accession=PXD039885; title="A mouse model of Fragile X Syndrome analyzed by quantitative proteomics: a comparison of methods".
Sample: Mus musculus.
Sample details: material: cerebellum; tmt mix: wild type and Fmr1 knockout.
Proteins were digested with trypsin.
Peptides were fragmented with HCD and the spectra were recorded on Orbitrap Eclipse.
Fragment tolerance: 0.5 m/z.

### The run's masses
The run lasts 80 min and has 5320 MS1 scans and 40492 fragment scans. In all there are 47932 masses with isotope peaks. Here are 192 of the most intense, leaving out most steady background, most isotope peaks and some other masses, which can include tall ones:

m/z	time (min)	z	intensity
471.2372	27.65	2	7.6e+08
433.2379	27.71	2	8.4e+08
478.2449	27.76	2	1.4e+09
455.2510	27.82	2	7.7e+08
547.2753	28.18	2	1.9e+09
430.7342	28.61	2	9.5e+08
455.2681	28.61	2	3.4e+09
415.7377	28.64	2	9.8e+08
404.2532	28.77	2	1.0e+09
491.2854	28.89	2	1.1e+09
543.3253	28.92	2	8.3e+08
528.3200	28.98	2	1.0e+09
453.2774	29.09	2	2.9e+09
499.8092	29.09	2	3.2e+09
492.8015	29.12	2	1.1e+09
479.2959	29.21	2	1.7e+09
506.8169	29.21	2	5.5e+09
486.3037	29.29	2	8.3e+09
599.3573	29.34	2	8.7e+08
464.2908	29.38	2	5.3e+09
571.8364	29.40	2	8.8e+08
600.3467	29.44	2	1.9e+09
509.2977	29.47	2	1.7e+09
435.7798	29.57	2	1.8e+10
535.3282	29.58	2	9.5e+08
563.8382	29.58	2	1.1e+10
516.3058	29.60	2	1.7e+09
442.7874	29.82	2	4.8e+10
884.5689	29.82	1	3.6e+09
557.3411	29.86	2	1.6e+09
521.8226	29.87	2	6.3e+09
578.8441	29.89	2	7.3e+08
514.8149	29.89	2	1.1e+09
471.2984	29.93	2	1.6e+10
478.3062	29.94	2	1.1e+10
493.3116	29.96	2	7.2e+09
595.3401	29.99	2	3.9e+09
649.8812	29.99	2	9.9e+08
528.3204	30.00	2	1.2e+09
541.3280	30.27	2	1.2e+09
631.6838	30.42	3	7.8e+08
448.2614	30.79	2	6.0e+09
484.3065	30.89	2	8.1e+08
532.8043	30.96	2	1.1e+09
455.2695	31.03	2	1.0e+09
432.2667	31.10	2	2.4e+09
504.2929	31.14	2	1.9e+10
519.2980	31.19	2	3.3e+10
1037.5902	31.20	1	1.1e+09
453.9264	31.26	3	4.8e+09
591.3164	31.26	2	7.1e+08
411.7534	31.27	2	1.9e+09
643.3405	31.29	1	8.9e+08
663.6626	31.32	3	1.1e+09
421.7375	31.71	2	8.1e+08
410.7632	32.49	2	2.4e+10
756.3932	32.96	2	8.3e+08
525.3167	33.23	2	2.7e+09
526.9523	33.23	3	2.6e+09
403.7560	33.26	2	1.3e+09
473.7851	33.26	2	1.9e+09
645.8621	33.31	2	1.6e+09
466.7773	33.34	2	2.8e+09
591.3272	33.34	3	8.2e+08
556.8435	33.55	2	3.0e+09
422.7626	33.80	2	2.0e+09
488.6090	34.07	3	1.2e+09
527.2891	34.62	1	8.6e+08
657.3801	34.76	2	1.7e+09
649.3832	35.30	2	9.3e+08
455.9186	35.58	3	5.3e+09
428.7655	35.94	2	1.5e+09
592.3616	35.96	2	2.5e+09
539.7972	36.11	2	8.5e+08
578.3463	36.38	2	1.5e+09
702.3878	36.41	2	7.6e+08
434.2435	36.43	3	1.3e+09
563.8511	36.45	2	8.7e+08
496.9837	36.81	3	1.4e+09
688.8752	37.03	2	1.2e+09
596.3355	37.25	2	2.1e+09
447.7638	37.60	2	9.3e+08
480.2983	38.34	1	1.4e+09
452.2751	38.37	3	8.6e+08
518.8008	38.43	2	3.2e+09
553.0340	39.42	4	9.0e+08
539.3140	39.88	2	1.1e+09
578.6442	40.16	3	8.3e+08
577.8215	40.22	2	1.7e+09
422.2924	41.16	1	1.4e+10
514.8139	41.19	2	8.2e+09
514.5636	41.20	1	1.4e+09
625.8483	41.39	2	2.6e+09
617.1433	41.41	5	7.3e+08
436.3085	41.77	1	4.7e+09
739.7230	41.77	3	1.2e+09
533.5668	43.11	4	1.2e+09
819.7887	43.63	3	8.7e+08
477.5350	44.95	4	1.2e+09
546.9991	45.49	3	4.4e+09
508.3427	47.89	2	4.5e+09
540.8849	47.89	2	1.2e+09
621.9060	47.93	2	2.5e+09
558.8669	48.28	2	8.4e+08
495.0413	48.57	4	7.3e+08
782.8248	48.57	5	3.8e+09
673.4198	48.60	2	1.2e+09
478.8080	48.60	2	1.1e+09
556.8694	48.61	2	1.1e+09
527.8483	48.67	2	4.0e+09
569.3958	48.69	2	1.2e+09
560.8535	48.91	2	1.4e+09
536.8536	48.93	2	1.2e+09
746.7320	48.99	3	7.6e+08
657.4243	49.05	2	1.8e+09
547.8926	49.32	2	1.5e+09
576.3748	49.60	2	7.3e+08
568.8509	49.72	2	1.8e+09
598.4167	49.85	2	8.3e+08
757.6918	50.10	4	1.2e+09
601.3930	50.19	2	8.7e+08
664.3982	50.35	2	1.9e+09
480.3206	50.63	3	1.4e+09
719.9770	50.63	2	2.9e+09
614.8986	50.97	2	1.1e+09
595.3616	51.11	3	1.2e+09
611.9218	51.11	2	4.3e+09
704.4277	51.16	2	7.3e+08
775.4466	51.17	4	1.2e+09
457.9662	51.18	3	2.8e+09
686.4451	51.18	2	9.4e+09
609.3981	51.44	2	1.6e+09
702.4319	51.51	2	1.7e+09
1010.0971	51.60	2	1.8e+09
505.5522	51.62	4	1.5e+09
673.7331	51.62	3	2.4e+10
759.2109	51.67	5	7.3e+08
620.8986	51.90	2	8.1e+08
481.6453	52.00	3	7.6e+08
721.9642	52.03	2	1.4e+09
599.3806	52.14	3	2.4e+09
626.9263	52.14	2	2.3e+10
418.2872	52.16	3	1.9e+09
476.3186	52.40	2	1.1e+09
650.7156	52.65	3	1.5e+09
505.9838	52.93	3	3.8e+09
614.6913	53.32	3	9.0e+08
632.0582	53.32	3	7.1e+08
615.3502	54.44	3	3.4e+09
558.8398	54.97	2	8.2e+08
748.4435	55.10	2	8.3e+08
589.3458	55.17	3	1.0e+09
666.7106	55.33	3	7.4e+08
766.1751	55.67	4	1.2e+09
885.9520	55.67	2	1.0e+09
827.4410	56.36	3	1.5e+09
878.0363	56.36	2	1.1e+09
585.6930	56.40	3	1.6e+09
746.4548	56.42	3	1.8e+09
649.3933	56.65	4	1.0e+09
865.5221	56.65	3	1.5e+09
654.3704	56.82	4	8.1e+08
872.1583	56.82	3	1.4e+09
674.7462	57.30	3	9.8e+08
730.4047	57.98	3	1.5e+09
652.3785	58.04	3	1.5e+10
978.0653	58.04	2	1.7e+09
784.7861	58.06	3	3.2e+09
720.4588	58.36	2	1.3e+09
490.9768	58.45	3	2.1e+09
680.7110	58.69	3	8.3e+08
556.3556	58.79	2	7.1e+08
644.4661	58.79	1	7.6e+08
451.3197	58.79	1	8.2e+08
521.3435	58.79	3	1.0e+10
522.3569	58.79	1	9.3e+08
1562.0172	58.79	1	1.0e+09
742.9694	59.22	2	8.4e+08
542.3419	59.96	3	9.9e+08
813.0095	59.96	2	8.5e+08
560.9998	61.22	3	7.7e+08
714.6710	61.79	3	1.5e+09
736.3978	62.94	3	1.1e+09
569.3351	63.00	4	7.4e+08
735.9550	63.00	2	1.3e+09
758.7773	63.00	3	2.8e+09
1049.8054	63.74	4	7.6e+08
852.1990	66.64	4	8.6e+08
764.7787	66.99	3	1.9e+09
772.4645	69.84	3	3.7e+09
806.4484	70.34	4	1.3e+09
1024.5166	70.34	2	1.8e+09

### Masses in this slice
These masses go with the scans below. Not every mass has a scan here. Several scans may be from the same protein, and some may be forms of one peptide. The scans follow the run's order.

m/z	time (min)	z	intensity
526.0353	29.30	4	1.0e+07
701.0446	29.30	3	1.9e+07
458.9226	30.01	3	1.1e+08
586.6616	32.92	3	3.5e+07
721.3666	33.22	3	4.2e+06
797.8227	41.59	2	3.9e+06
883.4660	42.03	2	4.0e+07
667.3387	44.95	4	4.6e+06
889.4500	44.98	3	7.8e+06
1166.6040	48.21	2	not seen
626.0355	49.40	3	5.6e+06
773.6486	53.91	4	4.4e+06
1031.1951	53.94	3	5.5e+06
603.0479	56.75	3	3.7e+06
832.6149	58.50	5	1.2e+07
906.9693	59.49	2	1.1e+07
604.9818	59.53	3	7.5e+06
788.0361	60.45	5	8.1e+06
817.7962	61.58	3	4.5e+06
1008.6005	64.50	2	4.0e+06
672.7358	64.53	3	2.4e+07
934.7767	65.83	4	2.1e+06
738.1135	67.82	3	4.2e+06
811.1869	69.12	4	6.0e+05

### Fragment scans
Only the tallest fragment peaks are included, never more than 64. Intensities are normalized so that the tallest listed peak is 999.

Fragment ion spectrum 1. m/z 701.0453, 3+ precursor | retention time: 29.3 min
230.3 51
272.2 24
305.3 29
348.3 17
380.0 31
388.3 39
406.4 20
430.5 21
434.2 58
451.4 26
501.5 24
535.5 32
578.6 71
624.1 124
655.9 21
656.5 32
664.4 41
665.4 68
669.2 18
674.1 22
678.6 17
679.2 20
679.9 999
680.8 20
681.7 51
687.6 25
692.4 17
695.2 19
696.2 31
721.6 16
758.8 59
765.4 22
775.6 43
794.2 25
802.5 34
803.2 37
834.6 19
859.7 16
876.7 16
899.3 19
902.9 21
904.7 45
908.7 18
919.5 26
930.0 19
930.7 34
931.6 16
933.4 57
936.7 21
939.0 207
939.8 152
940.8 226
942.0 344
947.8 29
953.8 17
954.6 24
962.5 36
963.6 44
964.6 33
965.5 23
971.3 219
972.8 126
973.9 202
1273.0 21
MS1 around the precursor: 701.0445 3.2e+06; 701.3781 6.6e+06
Fragment matches: 388.3 = y4++, 434.2 = b1, 451.4 = y1, 535.5 = b2, 664.4 = b3, 765.4 = b4, 775.6 = y4, 947.8 = y6
Best hit: [+304.2071]-ETETM[+15.9949]NQATPARK[+304.2071] (good)
From: Isoform 2 of Calcium-dependent secretion activator 2 (Cadps2, Q8BYR5-2) (or a close relative)

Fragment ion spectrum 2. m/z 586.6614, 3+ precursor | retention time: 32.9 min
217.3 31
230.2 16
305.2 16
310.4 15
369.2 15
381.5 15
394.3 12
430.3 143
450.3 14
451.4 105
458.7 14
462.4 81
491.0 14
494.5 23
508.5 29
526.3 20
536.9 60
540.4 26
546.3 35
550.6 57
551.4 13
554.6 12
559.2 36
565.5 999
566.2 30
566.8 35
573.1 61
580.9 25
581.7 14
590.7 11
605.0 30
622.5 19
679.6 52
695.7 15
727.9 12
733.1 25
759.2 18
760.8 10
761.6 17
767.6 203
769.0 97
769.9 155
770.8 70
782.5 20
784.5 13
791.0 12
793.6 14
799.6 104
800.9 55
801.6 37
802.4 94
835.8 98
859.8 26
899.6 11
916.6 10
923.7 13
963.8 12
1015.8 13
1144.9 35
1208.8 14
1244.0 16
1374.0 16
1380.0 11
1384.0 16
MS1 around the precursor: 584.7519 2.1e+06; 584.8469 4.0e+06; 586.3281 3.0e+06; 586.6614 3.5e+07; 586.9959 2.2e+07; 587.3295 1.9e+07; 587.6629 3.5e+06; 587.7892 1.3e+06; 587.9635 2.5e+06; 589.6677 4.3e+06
Fragment matches: 451.4 = y1, 462.4 = b5++, 540.4 = b7++, 550.6 = y2, 551.4 = y2 M+1, 580.9 = p-H2O+++, 605.0 = b8++, 679.6 = y3, 835.8 = y5
Best hit: [+304.2071]-RM[+15.9949]EADGVEVK[+304.2071] (firm)
From: Protein Red (Ik, Q9Z1M8)

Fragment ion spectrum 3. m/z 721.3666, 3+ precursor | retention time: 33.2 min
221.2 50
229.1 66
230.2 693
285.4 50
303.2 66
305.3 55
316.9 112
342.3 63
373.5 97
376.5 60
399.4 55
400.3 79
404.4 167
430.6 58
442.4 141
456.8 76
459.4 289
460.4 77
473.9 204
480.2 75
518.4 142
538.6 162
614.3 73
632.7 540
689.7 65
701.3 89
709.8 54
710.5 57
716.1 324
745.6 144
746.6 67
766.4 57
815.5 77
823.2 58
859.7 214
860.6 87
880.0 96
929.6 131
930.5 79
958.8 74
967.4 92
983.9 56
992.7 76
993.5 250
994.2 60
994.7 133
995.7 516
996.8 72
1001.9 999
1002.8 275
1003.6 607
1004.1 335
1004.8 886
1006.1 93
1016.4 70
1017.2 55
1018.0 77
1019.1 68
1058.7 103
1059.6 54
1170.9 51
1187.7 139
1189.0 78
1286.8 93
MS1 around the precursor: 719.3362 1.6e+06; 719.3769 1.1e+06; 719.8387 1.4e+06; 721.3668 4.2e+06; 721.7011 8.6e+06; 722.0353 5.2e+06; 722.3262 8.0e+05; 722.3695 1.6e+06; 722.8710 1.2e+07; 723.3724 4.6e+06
Fragment matches: 230.2 = y3++, 373.5 = b4++, 376.5 = a1, 404.4 = b1, 442.4 = y3-NH3, 459.4 = y3, 460.4 = y3 M+1, 473.9 = y8++, 518.4 = b2, 538.6 = y9++, 745.6 = b4, 746.6 = b4 M+1, 815.5 = y7-NH3, 823.2 = y14++, 859.7 = b5, 860.6 = b5 M+1, 880.0 = y15++
Best hit: [+304.2071]-VNNLNVEENNSGDQRR (firm)
From: Melanoma-associated antigen D1 (Maged1, Q9QYH6)

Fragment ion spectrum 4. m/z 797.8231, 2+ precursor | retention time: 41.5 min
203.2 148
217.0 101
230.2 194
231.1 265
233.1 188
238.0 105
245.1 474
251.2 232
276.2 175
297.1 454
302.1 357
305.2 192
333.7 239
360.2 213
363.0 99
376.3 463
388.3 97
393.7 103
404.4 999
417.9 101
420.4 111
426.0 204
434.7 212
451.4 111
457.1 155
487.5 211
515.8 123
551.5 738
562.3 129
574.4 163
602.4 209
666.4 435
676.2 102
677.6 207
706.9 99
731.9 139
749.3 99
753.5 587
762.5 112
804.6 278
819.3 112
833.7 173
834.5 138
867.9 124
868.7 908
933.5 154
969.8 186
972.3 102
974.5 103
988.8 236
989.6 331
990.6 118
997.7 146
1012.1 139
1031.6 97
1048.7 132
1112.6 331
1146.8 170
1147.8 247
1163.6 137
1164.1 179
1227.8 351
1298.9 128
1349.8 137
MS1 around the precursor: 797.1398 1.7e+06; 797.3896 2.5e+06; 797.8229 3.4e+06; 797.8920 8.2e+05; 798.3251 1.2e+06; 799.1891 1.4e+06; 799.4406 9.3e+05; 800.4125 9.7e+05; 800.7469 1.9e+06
Fragment matches: 297.1 = y2, 376.3 = a1, 404.4 = b1, 551.5 = b2, 666.4 = b3, 753.5 = b4, 868.7 = b5, 997.7 = b6, 1112.6 = b7, 1227.8 = b8
Best hit: [+304.2071]-VM[+15.9949]DSDEDDADY (firm)
From: Programmed cell death protein 5 (Pdcd5, P56812)

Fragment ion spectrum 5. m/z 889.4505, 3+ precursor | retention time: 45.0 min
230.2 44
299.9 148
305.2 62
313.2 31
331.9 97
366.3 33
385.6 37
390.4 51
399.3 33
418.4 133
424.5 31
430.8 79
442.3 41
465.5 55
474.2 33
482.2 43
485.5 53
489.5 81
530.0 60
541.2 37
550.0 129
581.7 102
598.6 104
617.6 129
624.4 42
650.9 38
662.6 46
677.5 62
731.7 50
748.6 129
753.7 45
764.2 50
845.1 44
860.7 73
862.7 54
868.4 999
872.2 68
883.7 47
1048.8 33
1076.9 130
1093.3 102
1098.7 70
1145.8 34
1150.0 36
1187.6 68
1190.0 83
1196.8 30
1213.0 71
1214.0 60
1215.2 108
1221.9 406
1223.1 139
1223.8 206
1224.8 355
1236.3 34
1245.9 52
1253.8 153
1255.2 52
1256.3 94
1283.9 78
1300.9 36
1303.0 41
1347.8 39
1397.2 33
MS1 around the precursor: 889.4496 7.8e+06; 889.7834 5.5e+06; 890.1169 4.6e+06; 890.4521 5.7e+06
Fragment matches: 331.9 = y5++, 418.4 = b1, 489.5 = b2, 581.7 = y10++, 617.6 = b3, 662.6 = y5, 731.7 = b4, 1076.9 = b17++ or b7, 1190.0 = b8, 1303.0 = b9, 1347.8 = y12-NH3
Best hit: [+304.2071]-IAQNESELISDEAQGDM[+15.9949]ALRR (good)
From: Unconventional myosin-VI (Myo6, Q64331)

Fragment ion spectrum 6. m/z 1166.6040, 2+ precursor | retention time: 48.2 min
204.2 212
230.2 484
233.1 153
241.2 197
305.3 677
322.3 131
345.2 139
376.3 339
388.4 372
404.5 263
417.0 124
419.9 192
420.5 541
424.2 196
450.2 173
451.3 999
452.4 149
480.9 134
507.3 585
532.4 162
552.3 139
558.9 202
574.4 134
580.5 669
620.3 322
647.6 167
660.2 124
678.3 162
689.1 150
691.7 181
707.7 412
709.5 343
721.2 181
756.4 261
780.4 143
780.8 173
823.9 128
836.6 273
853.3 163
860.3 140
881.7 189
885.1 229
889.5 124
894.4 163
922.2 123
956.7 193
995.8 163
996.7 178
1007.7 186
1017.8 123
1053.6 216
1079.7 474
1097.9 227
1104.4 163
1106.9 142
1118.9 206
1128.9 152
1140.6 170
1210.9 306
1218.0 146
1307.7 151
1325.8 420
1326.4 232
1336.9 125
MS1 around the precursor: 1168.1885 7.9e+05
Fragment matches: 420.5 = b1, 451.3 = y1, 452.4 = y1 M+1, 507.3 = b2, 580.5 = y2, 620.3 = b3, 707.7 = b4, 709.5 = y3, 780.8 = y4, 881.7 = b6, 894.4 = y5, 996.7 = b7, 1007.7 = y6, 1079.7 = b8-H2O, 1210.9 = b9, 1307.7 = b10-H2O, 1325.8 = b10, 1336.9 = y9
Best hit: [+304.2071]-DSLSSSDTLDLNAEEK[+304.2071] (firm)
From: [F-actin]-monooxygenase MICAL3 (Mical3, Q8CJ19)

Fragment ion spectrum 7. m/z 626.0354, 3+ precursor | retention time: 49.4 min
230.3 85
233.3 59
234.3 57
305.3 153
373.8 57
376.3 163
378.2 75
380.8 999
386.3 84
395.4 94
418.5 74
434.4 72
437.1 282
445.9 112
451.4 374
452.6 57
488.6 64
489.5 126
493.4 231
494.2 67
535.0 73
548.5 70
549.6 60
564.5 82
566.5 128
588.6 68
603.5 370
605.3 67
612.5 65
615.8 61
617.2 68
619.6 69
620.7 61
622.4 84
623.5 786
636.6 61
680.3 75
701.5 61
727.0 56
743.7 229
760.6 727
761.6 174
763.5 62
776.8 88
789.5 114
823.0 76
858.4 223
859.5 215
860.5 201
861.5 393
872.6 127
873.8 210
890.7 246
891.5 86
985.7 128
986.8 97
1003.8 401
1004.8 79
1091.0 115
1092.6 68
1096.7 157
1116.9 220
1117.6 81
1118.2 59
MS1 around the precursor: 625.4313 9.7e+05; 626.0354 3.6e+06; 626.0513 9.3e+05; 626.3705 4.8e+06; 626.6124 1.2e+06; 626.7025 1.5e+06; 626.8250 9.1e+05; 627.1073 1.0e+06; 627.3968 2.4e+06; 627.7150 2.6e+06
Fragment matches: 376.3 = b1, 380.8 = y4++, 395.4 = b4++, 434.4 = y1-NH3, 437.1 = b5-H2O++, 445.9 = b5++, 451.4 = y1, 452.6 = y1 M+1, 489.5 = b2, 548.5 = y2-H2O, 566.5 = y2, 603.5 = b3, 623.5 = y3, 760.6 = y4, 761.6 = y4 M+1, 789.5 = b4, 872.6 = b5-H2O, 873.8 = y5, 890.7 = b5, 985.7 = b6-H2O, 1003.8 = b6, 1004.8 = b6 M+1, 1116.9 = b7
Best hit: [+304.2071]-AINWTLIHGDK[+304.2071] (firm)
From: Cytosolic 10-formyltetrahydrofolate dehydrogenase (Aldh1l1, Q8R0Y6)

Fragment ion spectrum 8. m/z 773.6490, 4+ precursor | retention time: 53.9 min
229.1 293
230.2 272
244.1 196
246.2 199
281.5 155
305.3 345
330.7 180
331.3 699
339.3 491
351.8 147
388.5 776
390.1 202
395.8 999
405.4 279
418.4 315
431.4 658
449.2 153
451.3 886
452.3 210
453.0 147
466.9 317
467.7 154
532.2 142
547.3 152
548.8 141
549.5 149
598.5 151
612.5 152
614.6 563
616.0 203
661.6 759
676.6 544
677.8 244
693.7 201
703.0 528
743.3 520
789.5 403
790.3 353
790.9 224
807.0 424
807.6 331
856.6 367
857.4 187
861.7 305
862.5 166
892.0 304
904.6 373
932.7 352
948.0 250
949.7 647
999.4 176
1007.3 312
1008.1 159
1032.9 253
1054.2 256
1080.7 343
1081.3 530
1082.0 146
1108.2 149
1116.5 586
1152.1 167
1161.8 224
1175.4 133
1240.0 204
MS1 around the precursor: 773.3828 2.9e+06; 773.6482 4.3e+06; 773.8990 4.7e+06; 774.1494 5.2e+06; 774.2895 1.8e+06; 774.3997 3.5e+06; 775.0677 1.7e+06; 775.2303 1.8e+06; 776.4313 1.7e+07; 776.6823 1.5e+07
Fragment matches: 229.1 = b2, 331.3 = b3++, 395.8 = b4++, 431.4 = b5++, 451.3 = y1, 452.3 = y1 M+1, 466.9 = b6++, 614.6 = y2, 661.6 = b3, 703.0 = b16+++, 743.3 = y3, 807.0 = y10++, 856.6 = y11++, 861.7 = b5, 892.0 = y12++, 932.7 = b6, 949.7 = y13++, 1007.3 = y14++, 1080.7 = y15++, 1116.5 = y16++, 1152.1 = y17++, 1175.4 = b18++, 1240.0 = b19++
Best hit: [+42.0106]-ADK[+304.2071]EAAFDDAVEERVINEEYK[+304.2071] (firm)
From: Histone-binding protein RBBP4 (Rbbp4, Q60972)

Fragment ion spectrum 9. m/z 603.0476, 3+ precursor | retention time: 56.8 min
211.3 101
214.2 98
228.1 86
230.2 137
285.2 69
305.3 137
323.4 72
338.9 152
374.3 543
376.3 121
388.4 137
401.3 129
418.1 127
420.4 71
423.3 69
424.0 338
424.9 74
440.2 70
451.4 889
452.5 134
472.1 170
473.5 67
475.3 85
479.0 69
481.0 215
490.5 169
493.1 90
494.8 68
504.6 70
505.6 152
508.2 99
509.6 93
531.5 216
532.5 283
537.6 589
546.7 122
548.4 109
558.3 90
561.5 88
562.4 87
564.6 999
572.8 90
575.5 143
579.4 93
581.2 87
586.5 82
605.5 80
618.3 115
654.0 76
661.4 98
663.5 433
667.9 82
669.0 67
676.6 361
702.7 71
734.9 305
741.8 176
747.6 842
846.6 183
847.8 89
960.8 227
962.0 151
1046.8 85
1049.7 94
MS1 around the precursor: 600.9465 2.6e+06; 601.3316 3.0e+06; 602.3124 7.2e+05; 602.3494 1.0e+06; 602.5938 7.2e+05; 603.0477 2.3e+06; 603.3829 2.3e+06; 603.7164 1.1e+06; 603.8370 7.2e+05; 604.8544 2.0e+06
Fragment matches: 424.0 = b6++, 451.4 = y1, 452.5 = y1 M+1, 472.1 = b7-H2O++, 481.0 = b7++, 505.6 = b2, 537.6 = b8++, 564.6 = y2, 663.5 = y3, 676.6 = b4, 734.9 = y4, 747.6 = b5, 846.6 = b6, 960.8 = b7
Best hit: [+304.2071]-SLGNAVNLAVLK[+304.2071] (firm)
From: Glutamate receptor 2 (Gria2, P23819)

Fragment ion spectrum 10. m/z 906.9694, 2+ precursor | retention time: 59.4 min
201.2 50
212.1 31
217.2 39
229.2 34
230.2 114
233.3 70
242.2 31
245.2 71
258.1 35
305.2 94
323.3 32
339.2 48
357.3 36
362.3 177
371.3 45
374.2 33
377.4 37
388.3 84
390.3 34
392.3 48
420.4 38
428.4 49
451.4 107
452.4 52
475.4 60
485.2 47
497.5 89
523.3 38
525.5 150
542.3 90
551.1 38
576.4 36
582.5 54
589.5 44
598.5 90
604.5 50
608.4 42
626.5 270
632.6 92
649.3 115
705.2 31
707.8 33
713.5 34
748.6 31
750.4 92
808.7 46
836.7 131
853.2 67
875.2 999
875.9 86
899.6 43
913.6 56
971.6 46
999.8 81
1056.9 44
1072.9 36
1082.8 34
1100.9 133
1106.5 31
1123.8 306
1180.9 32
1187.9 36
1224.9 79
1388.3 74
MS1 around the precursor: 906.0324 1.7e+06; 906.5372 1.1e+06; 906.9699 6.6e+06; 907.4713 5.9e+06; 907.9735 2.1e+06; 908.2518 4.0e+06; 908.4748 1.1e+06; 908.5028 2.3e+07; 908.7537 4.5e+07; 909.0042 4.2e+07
Fragment matches: 305.2 = y2-NH3, 362.3 = b1, 451.4 = y3-H2O, 497.5 = a2, 525.5 = b2, 598.5 = a3 or y4-H2O, 608.4 = b3-H2O, 626.5 = b3, 713.5 = y5, 808.7 = a5, 836.7 = b5, 999.8 = b6, 1082.8 = b7-H2O, 1100.9 = b7, 1187.9 = y9
Best hit: [+304.2071]-GYTPIYTPFFM[+15.9949]R (firm)
From: Serine--tRNA ligase, cytoplasmic (Sars1, P26638)

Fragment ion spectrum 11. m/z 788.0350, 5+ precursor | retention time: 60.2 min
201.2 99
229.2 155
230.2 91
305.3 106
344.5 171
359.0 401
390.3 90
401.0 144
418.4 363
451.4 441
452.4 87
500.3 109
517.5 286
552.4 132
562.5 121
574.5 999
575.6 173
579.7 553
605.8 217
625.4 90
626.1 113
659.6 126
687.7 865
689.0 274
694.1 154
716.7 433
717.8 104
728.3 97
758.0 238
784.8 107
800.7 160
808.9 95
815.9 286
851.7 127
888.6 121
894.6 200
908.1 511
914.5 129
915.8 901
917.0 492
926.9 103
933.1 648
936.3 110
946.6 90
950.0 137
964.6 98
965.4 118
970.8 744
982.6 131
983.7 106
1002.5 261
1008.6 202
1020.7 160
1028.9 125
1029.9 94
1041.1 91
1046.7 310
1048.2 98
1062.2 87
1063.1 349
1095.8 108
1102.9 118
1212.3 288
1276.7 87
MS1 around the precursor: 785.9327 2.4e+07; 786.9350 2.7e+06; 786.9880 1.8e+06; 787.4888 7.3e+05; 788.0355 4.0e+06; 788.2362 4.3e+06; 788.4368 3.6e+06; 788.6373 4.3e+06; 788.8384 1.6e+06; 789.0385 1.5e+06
Fragment matches: 359.0 = y3++, 390.3 = a1, 418.4 = b1, 451.4 = y1, 452.4 = y1 M+1, 517.5 = b2, 574.5 = b3, 575.6 = b3 M+1, 579.7 = y2, 687.7 = b4, 716.7 = y3, 717.8 = y3 M+1, 784.8 = p-H2O^5, 800.7 = b5, 894.6 = y20+++, 914.5 = y5, 915.8 = b6, 950.0 = b14++, 1028.9 = b7, 1029.9 = b7 M+1, 1046.7 = y24+++, 1062.2 = b16++, 1102.9 = y7
Best hit: [+304.2071]-LVGILDILDEENRLPQPSDQHFTSVVHQK[+304.2071] (firm)
From: Unconventional myosin-VI (Myo6, Q64331)

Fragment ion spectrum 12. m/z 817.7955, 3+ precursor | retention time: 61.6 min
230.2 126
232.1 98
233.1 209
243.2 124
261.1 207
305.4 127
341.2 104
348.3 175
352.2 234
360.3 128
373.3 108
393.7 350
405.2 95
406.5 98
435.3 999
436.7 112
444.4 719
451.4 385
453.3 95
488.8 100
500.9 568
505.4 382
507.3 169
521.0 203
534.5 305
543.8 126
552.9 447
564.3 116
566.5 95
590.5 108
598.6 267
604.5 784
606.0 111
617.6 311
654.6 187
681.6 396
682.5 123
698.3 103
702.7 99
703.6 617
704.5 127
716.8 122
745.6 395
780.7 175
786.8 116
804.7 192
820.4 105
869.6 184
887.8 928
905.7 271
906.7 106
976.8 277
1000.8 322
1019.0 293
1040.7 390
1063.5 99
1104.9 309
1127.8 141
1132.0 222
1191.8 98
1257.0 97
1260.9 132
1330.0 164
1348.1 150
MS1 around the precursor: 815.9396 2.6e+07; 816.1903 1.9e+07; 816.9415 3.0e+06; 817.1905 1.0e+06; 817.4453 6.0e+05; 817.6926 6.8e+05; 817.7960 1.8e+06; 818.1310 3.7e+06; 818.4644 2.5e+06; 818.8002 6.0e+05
Fragment matches: 406.5 = b1, 451.4 = y1, 505.4 = b2, 552.9 = y6++, 566.5 = b8++, 598.6 = y2, 604.5 = b3, 703.6 = b4, 704.5 = b4 M+1, 745.6 = y3, 804.7 = b5 or b12++, 887.8 = b6-H2O, 905.7 = b6, 906.7 = b6 M+1, 1000.8 = b7-H2O or b15++, 1019.0 = b7, 1104.9 = y6, 1132.0 = b8, 1191.8 = y7, 1260.9 = b9, 1348.1 = b10
Best hit: [+304.2071]-TVVVTTILESPYVM[+15.9949]M[+15.9949]K[+304.2071] (firm)
From: Glutamate receptor 2 (Gria2, P23819)

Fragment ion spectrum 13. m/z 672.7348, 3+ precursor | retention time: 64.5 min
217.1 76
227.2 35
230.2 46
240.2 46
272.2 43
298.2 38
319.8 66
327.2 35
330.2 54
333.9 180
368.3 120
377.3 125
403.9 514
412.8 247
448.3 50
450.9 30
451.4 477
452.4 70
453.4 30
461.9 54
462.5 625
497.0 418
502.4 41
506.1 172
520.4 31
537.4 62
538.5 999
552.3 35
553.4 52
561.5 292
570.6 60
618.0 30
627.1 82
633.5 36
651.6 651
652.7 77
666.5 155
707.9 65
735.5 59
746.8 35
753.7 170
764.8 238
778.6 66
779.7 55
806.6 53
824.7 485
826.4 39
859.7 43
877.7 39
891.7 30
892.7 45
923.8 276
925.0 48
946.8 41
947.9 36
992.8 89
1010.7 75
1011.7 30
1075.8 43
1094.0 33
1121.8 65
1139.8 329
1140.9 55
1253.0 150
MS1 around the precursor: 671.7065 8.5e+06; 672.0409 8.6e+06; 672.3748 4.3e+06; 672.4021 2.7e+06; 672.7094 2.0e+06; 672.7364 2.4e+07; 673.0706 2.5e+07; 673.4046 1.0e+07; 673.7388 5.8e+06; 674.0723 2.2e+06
Fragment matches: 333.9 = b3++, 377.3 = b4++, 451.4 = y1, 462.5 = b6++, 497.0 = b7-H2O++, 506.1 = b7++, 538.5 = y2, 553.4 = b2, 561.5 = b8-H2O++, 570.6 = b8++, 627.1 = b9++, 651.6 = y3, 652.7 = y3 M+1, 666.5 = b3, 735.5 = b4-H2O, 746.8 = y4-H2O, 753.7 = b4, 764.8 = y4, 806.6 = b5-H2O, 824.7 = b5, 877.7 = y5, 923.8 = b6, 992.8 = b7-H2O, 1010.7 = b7, 1011.7 = b7 M+1, 1094.0 = y7, 1121.8 = b8-H2O, 1139.8 = b8, 1140.9 = b8 M+1, 1253.0 = b9
Best hit: [+304.2071]-M[+15.9949]TLSAVSELILSK[+304.2071] (firm)
From: Isoform 2 of Calcium-dependent secretion activator 2 (Cadps2, Q8BYR5-2) (or a close relative)

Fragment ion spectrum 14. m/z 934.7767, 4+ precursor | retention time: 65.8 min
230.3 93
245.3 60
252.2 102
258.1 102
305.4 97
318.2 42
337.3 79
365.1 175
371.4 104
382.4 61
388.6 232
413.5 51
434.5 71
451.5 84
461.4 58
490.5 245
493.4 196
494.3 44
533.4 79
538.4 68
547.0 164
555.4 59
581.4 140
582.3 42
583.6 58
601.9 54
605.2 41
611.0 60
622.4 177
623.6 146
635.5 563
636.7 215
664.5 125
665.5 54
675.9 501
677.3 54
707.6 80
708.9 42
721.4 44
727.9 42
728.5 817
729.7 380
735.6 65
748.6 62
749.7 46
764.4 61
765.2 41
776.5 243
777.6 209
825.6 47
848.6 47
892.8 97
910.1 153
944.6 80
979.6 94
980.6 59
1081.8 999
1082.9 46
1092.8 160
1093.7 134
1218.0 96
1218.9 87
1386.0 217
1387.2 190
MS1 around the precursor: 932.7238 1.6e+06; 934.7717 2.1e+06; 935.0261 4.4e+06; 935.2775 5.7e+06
Fragment matches: 365.1 = b3++, 451.5 = y1, 490.5 = b6++, 538.4 = y2, 547.0 = b7++, 581.4 = b2, 582.3 = b2 M+1, 635.5 = y3, 721.4 = y14+++, 728.5 = b3, 729.7 = b3 M+1, 764.4 = y4, 825.6 = b4, 892.8 = y5, 979.6 = b6, 980.6 = b6 M+1, 1092.8 = b7, 1093.7 = b7 M+1, 1218.0 = y8, 1218.9 = y8 M+1, 1386.0 = y10, 1387.2 = y10 M+1
Best hit: [+304.2071]-EFM[+15.9949]PPGLQELIPFVK[+304.2071]PAPIDQEPSK[+304.2071] (firm)
From: Serine--tRNA ligase, cytoplasmic (Sars1, P26638)

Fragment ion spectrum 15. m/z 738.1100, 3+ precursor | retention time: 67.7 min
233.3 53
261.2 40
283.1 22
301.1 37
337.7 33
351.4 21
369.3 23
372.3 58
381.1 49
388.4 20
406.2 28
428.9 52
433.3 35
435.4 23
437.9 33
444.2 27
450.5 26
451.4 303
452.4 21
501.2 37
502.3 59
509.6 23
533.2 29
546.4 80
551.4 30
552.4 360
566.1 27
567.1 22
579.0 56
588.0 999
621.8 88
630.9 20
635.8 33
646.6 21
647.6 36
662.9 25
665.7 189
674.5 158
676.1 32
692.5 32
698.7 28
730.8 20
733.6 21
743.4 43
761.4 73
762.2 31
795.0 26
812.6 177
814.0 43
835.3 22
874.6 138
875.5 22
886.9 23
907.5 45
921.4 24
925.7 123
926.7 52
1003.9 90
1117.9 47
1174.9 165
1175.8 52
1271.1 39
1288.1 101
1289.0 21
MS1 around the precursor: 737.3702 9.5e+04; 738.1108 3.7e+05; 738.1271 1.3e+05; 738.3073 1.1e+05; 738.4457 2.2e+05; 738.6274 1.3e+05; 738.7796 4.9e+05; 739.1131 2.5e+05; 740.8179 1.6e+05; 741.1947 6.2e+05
Fragment matches: 433.3 = b1, 451.4 = y1, 452.4 = y1 M+1, 546.4 = b2, 552.4 = y2, 588.0 = b8++, 646.6 = a3, 647.6 = y3-H2O, 665.7 = y3, 674.5 = b3, 812.6 = y4, 874.6 = b5, 875.5 = b5 M+1, 925.7 = y5, 926.7 = y5 M+1, 1003.9 = b6, 1117.9 = b7, 1174.9 = b8, 1175.8 = b8 M+1, 1288.1 = b9, 1289.0 = b9 M+1
Best hit: [+304.2071]-QIQSLENGILFLTK[+304.2071] (firm)
From: PAN2-PAN3 deadenylation complex catalytic subunit Pan2 (Pan2, Q8BGF7)

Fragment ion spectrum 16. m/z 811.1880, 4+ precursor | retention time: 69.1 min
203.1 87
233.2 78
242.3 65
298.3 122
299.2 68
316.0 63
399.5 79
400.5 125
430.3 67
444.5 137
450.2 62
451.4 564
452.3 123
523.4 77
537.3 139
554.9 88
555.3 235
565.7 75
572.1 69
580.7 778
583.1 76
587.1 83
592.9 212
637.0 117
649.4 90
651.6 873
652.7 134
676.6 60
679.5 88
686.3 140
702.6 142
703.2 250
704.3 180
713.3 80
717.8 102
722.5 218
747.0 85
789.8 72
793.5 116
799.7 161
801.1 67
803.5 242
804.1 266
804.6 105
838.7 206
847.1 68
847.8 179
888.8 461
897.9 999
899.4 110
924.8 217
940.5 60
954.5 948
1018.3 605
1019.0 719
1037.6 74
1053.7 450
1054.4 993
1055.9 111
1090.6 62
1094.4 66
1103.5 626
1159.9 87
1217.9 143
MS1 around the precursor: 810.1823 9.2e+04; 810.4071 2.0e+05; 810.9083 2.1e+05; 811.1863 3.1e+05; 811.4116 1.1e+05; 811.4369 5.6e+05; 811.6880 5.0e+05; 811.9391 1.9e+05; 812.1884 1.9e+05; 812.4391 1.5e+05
Fragment matches: 451.4 = y1, 452.3 = y1 M+1, 523.4 = b2, 580.7 = y2, 583.1 = b7++, 651.6 = y3, 652.7 = y3 M+1, 722.5 = y4, 747.0 = b10++, 799.7 = b4, 803.5 = b11++, 888.8 = b13-H2O++, 897.9 = b13++, 924.8 = y6, 954.5 = b14++, 1018.3 = b15++, 1037.6 = y7, 1053.7 = b16++, 1094.4 = b17-H2O++, 1103.5 = b17++, 1159.9 = b18++
Best hit: [+304.2071]-FAYLYDSDRGLSTLQAVLDSAAEK[+304.2071] (firm)
From: Glutamate receptor 2 (Gria2, P23819)

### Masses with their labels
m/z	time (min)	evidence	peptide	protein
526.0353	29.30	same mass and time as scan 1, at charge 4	[+304.2071]-ETETM[+15.9949]NQATPARK[+304.2071]	Cadps2 (or a close relative)
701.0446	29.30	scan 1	[+304.2071]-ETETM[+15.9949]NQATPARK[+304.2071]	Cadps2 (or a close relative)
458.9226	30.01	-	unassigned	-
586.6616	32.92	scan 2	[+304.2071]-RM[+15.9949]EADGVEVK[+304.2071]	Ik
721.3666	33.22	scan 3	[+304.2071]-VNNLNVEENNSGDQRR	Maged1
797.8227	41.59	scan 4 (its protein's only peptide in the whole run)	[+304.2071]-VM[+15.9949]DSDEDDADY	Pdcd5 (rests on one peptide)
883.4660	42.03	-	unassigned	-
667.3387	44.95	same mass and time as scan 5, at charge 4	[+304.2071]-IAQNESELISDEAQGDM[+15.9949]ALRR	Myo6
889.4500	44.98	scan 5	[+304.2071]-IAQNESELISDEAQGDM[+15.9949]ALRR	Myo6
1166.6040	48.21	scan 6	[+304.2071]-DSLSSSDTLDLNAEEK[+304.2071]	Mical3
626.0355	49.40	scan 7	[+304.2071]-AINWTLIHGDK[+304.2071]	Aldh1l1
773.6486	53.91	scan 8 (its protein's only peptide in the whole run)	[+42.0106]-ADK[+304.2071]EAAFDDAVEERVINEEYK[+304.2071]	Rbbp4 (rests on one peptide)
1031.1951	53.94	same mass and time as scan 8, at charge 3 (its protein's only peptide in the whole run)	[+42.0106]-ADK[+304.2071]EAAFDDAVEERVINEEYK[+304.2071]	Rbbp4 (rests on one peptide)
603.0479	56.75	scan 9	[+304.2071]-SLGNAVNLAVLK[+304.2071]	Gria2
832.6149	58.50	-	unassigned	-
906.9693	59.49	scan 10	[+304.2071]-GYTPIYTPFFM[+15.9949]R	Sars1
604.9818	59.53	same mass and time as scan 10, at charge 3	[+304.2071]-GYTPIYTPFFM[+15.9949]R	Sars1
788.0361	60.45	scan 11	[+304.2071]-LVGILDILDEENRLPQPSDQHFTSVVHQK[+304.2071]	Myo6
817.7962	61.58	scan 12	[+304.2071]-TVVVTTILESPYVM[+15.9949]M[+15.9949]K[+304.2071]	Gria2
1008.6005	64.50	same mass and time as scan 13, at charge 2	[+304.2071]-M[+15.9949]TLSAVSELILSK[+304.2071]	Cadps2 (or a close relative)
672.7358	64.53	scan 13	[+304.2071]-M[+15.9949]TLSAVSELILSK[+304.2071]	Cadps2 (or a close relative)
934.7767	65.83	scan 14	[+304.2071]-EFM[+15.9949]PPGLQELIPFVK[+304.2071]PAPIDQEPSK[+304.2071]	Sars1
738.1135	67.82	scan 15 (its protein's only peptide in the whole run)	[+304.2071]-QIQSLENGILFLTK[+304.2071]	Pan2 (rests on one peptide)
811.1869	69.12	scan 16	[+304.2071]-FAYLYDSDRGLSTLQAVLDSAAEK[+304.2071]	Gria2

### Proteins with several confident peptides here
- Scans 1 and 13: 2 peptides of Isoform 2 of Calcium-dependent secretion activator 2 (Cadps2, Q8BYR5-2). These scans cover residues 227-239 and 832-844 of its 1304 residues. Each could also come from a close relative.
- Scans 5 and 11: 2 peptides of Unconventional myosin-VI (Myo6, Q64331). These scans cover residues 522-550 and 1016-1036 of its 1262 residues.
- Scans 9, 12 and 16: 3 peptides of Glutamate receptor 2 (Gria2, P23819). These scans cover residues 148-171, 415-430 and 762-773 of its 883 residues.
- Scans 10 and 14: 2 peptides of Serine--tRNA ligase, cytoplasmic (Sars1, P26638). These scans cover residues 219-230 and 458-482 of its 512 residues.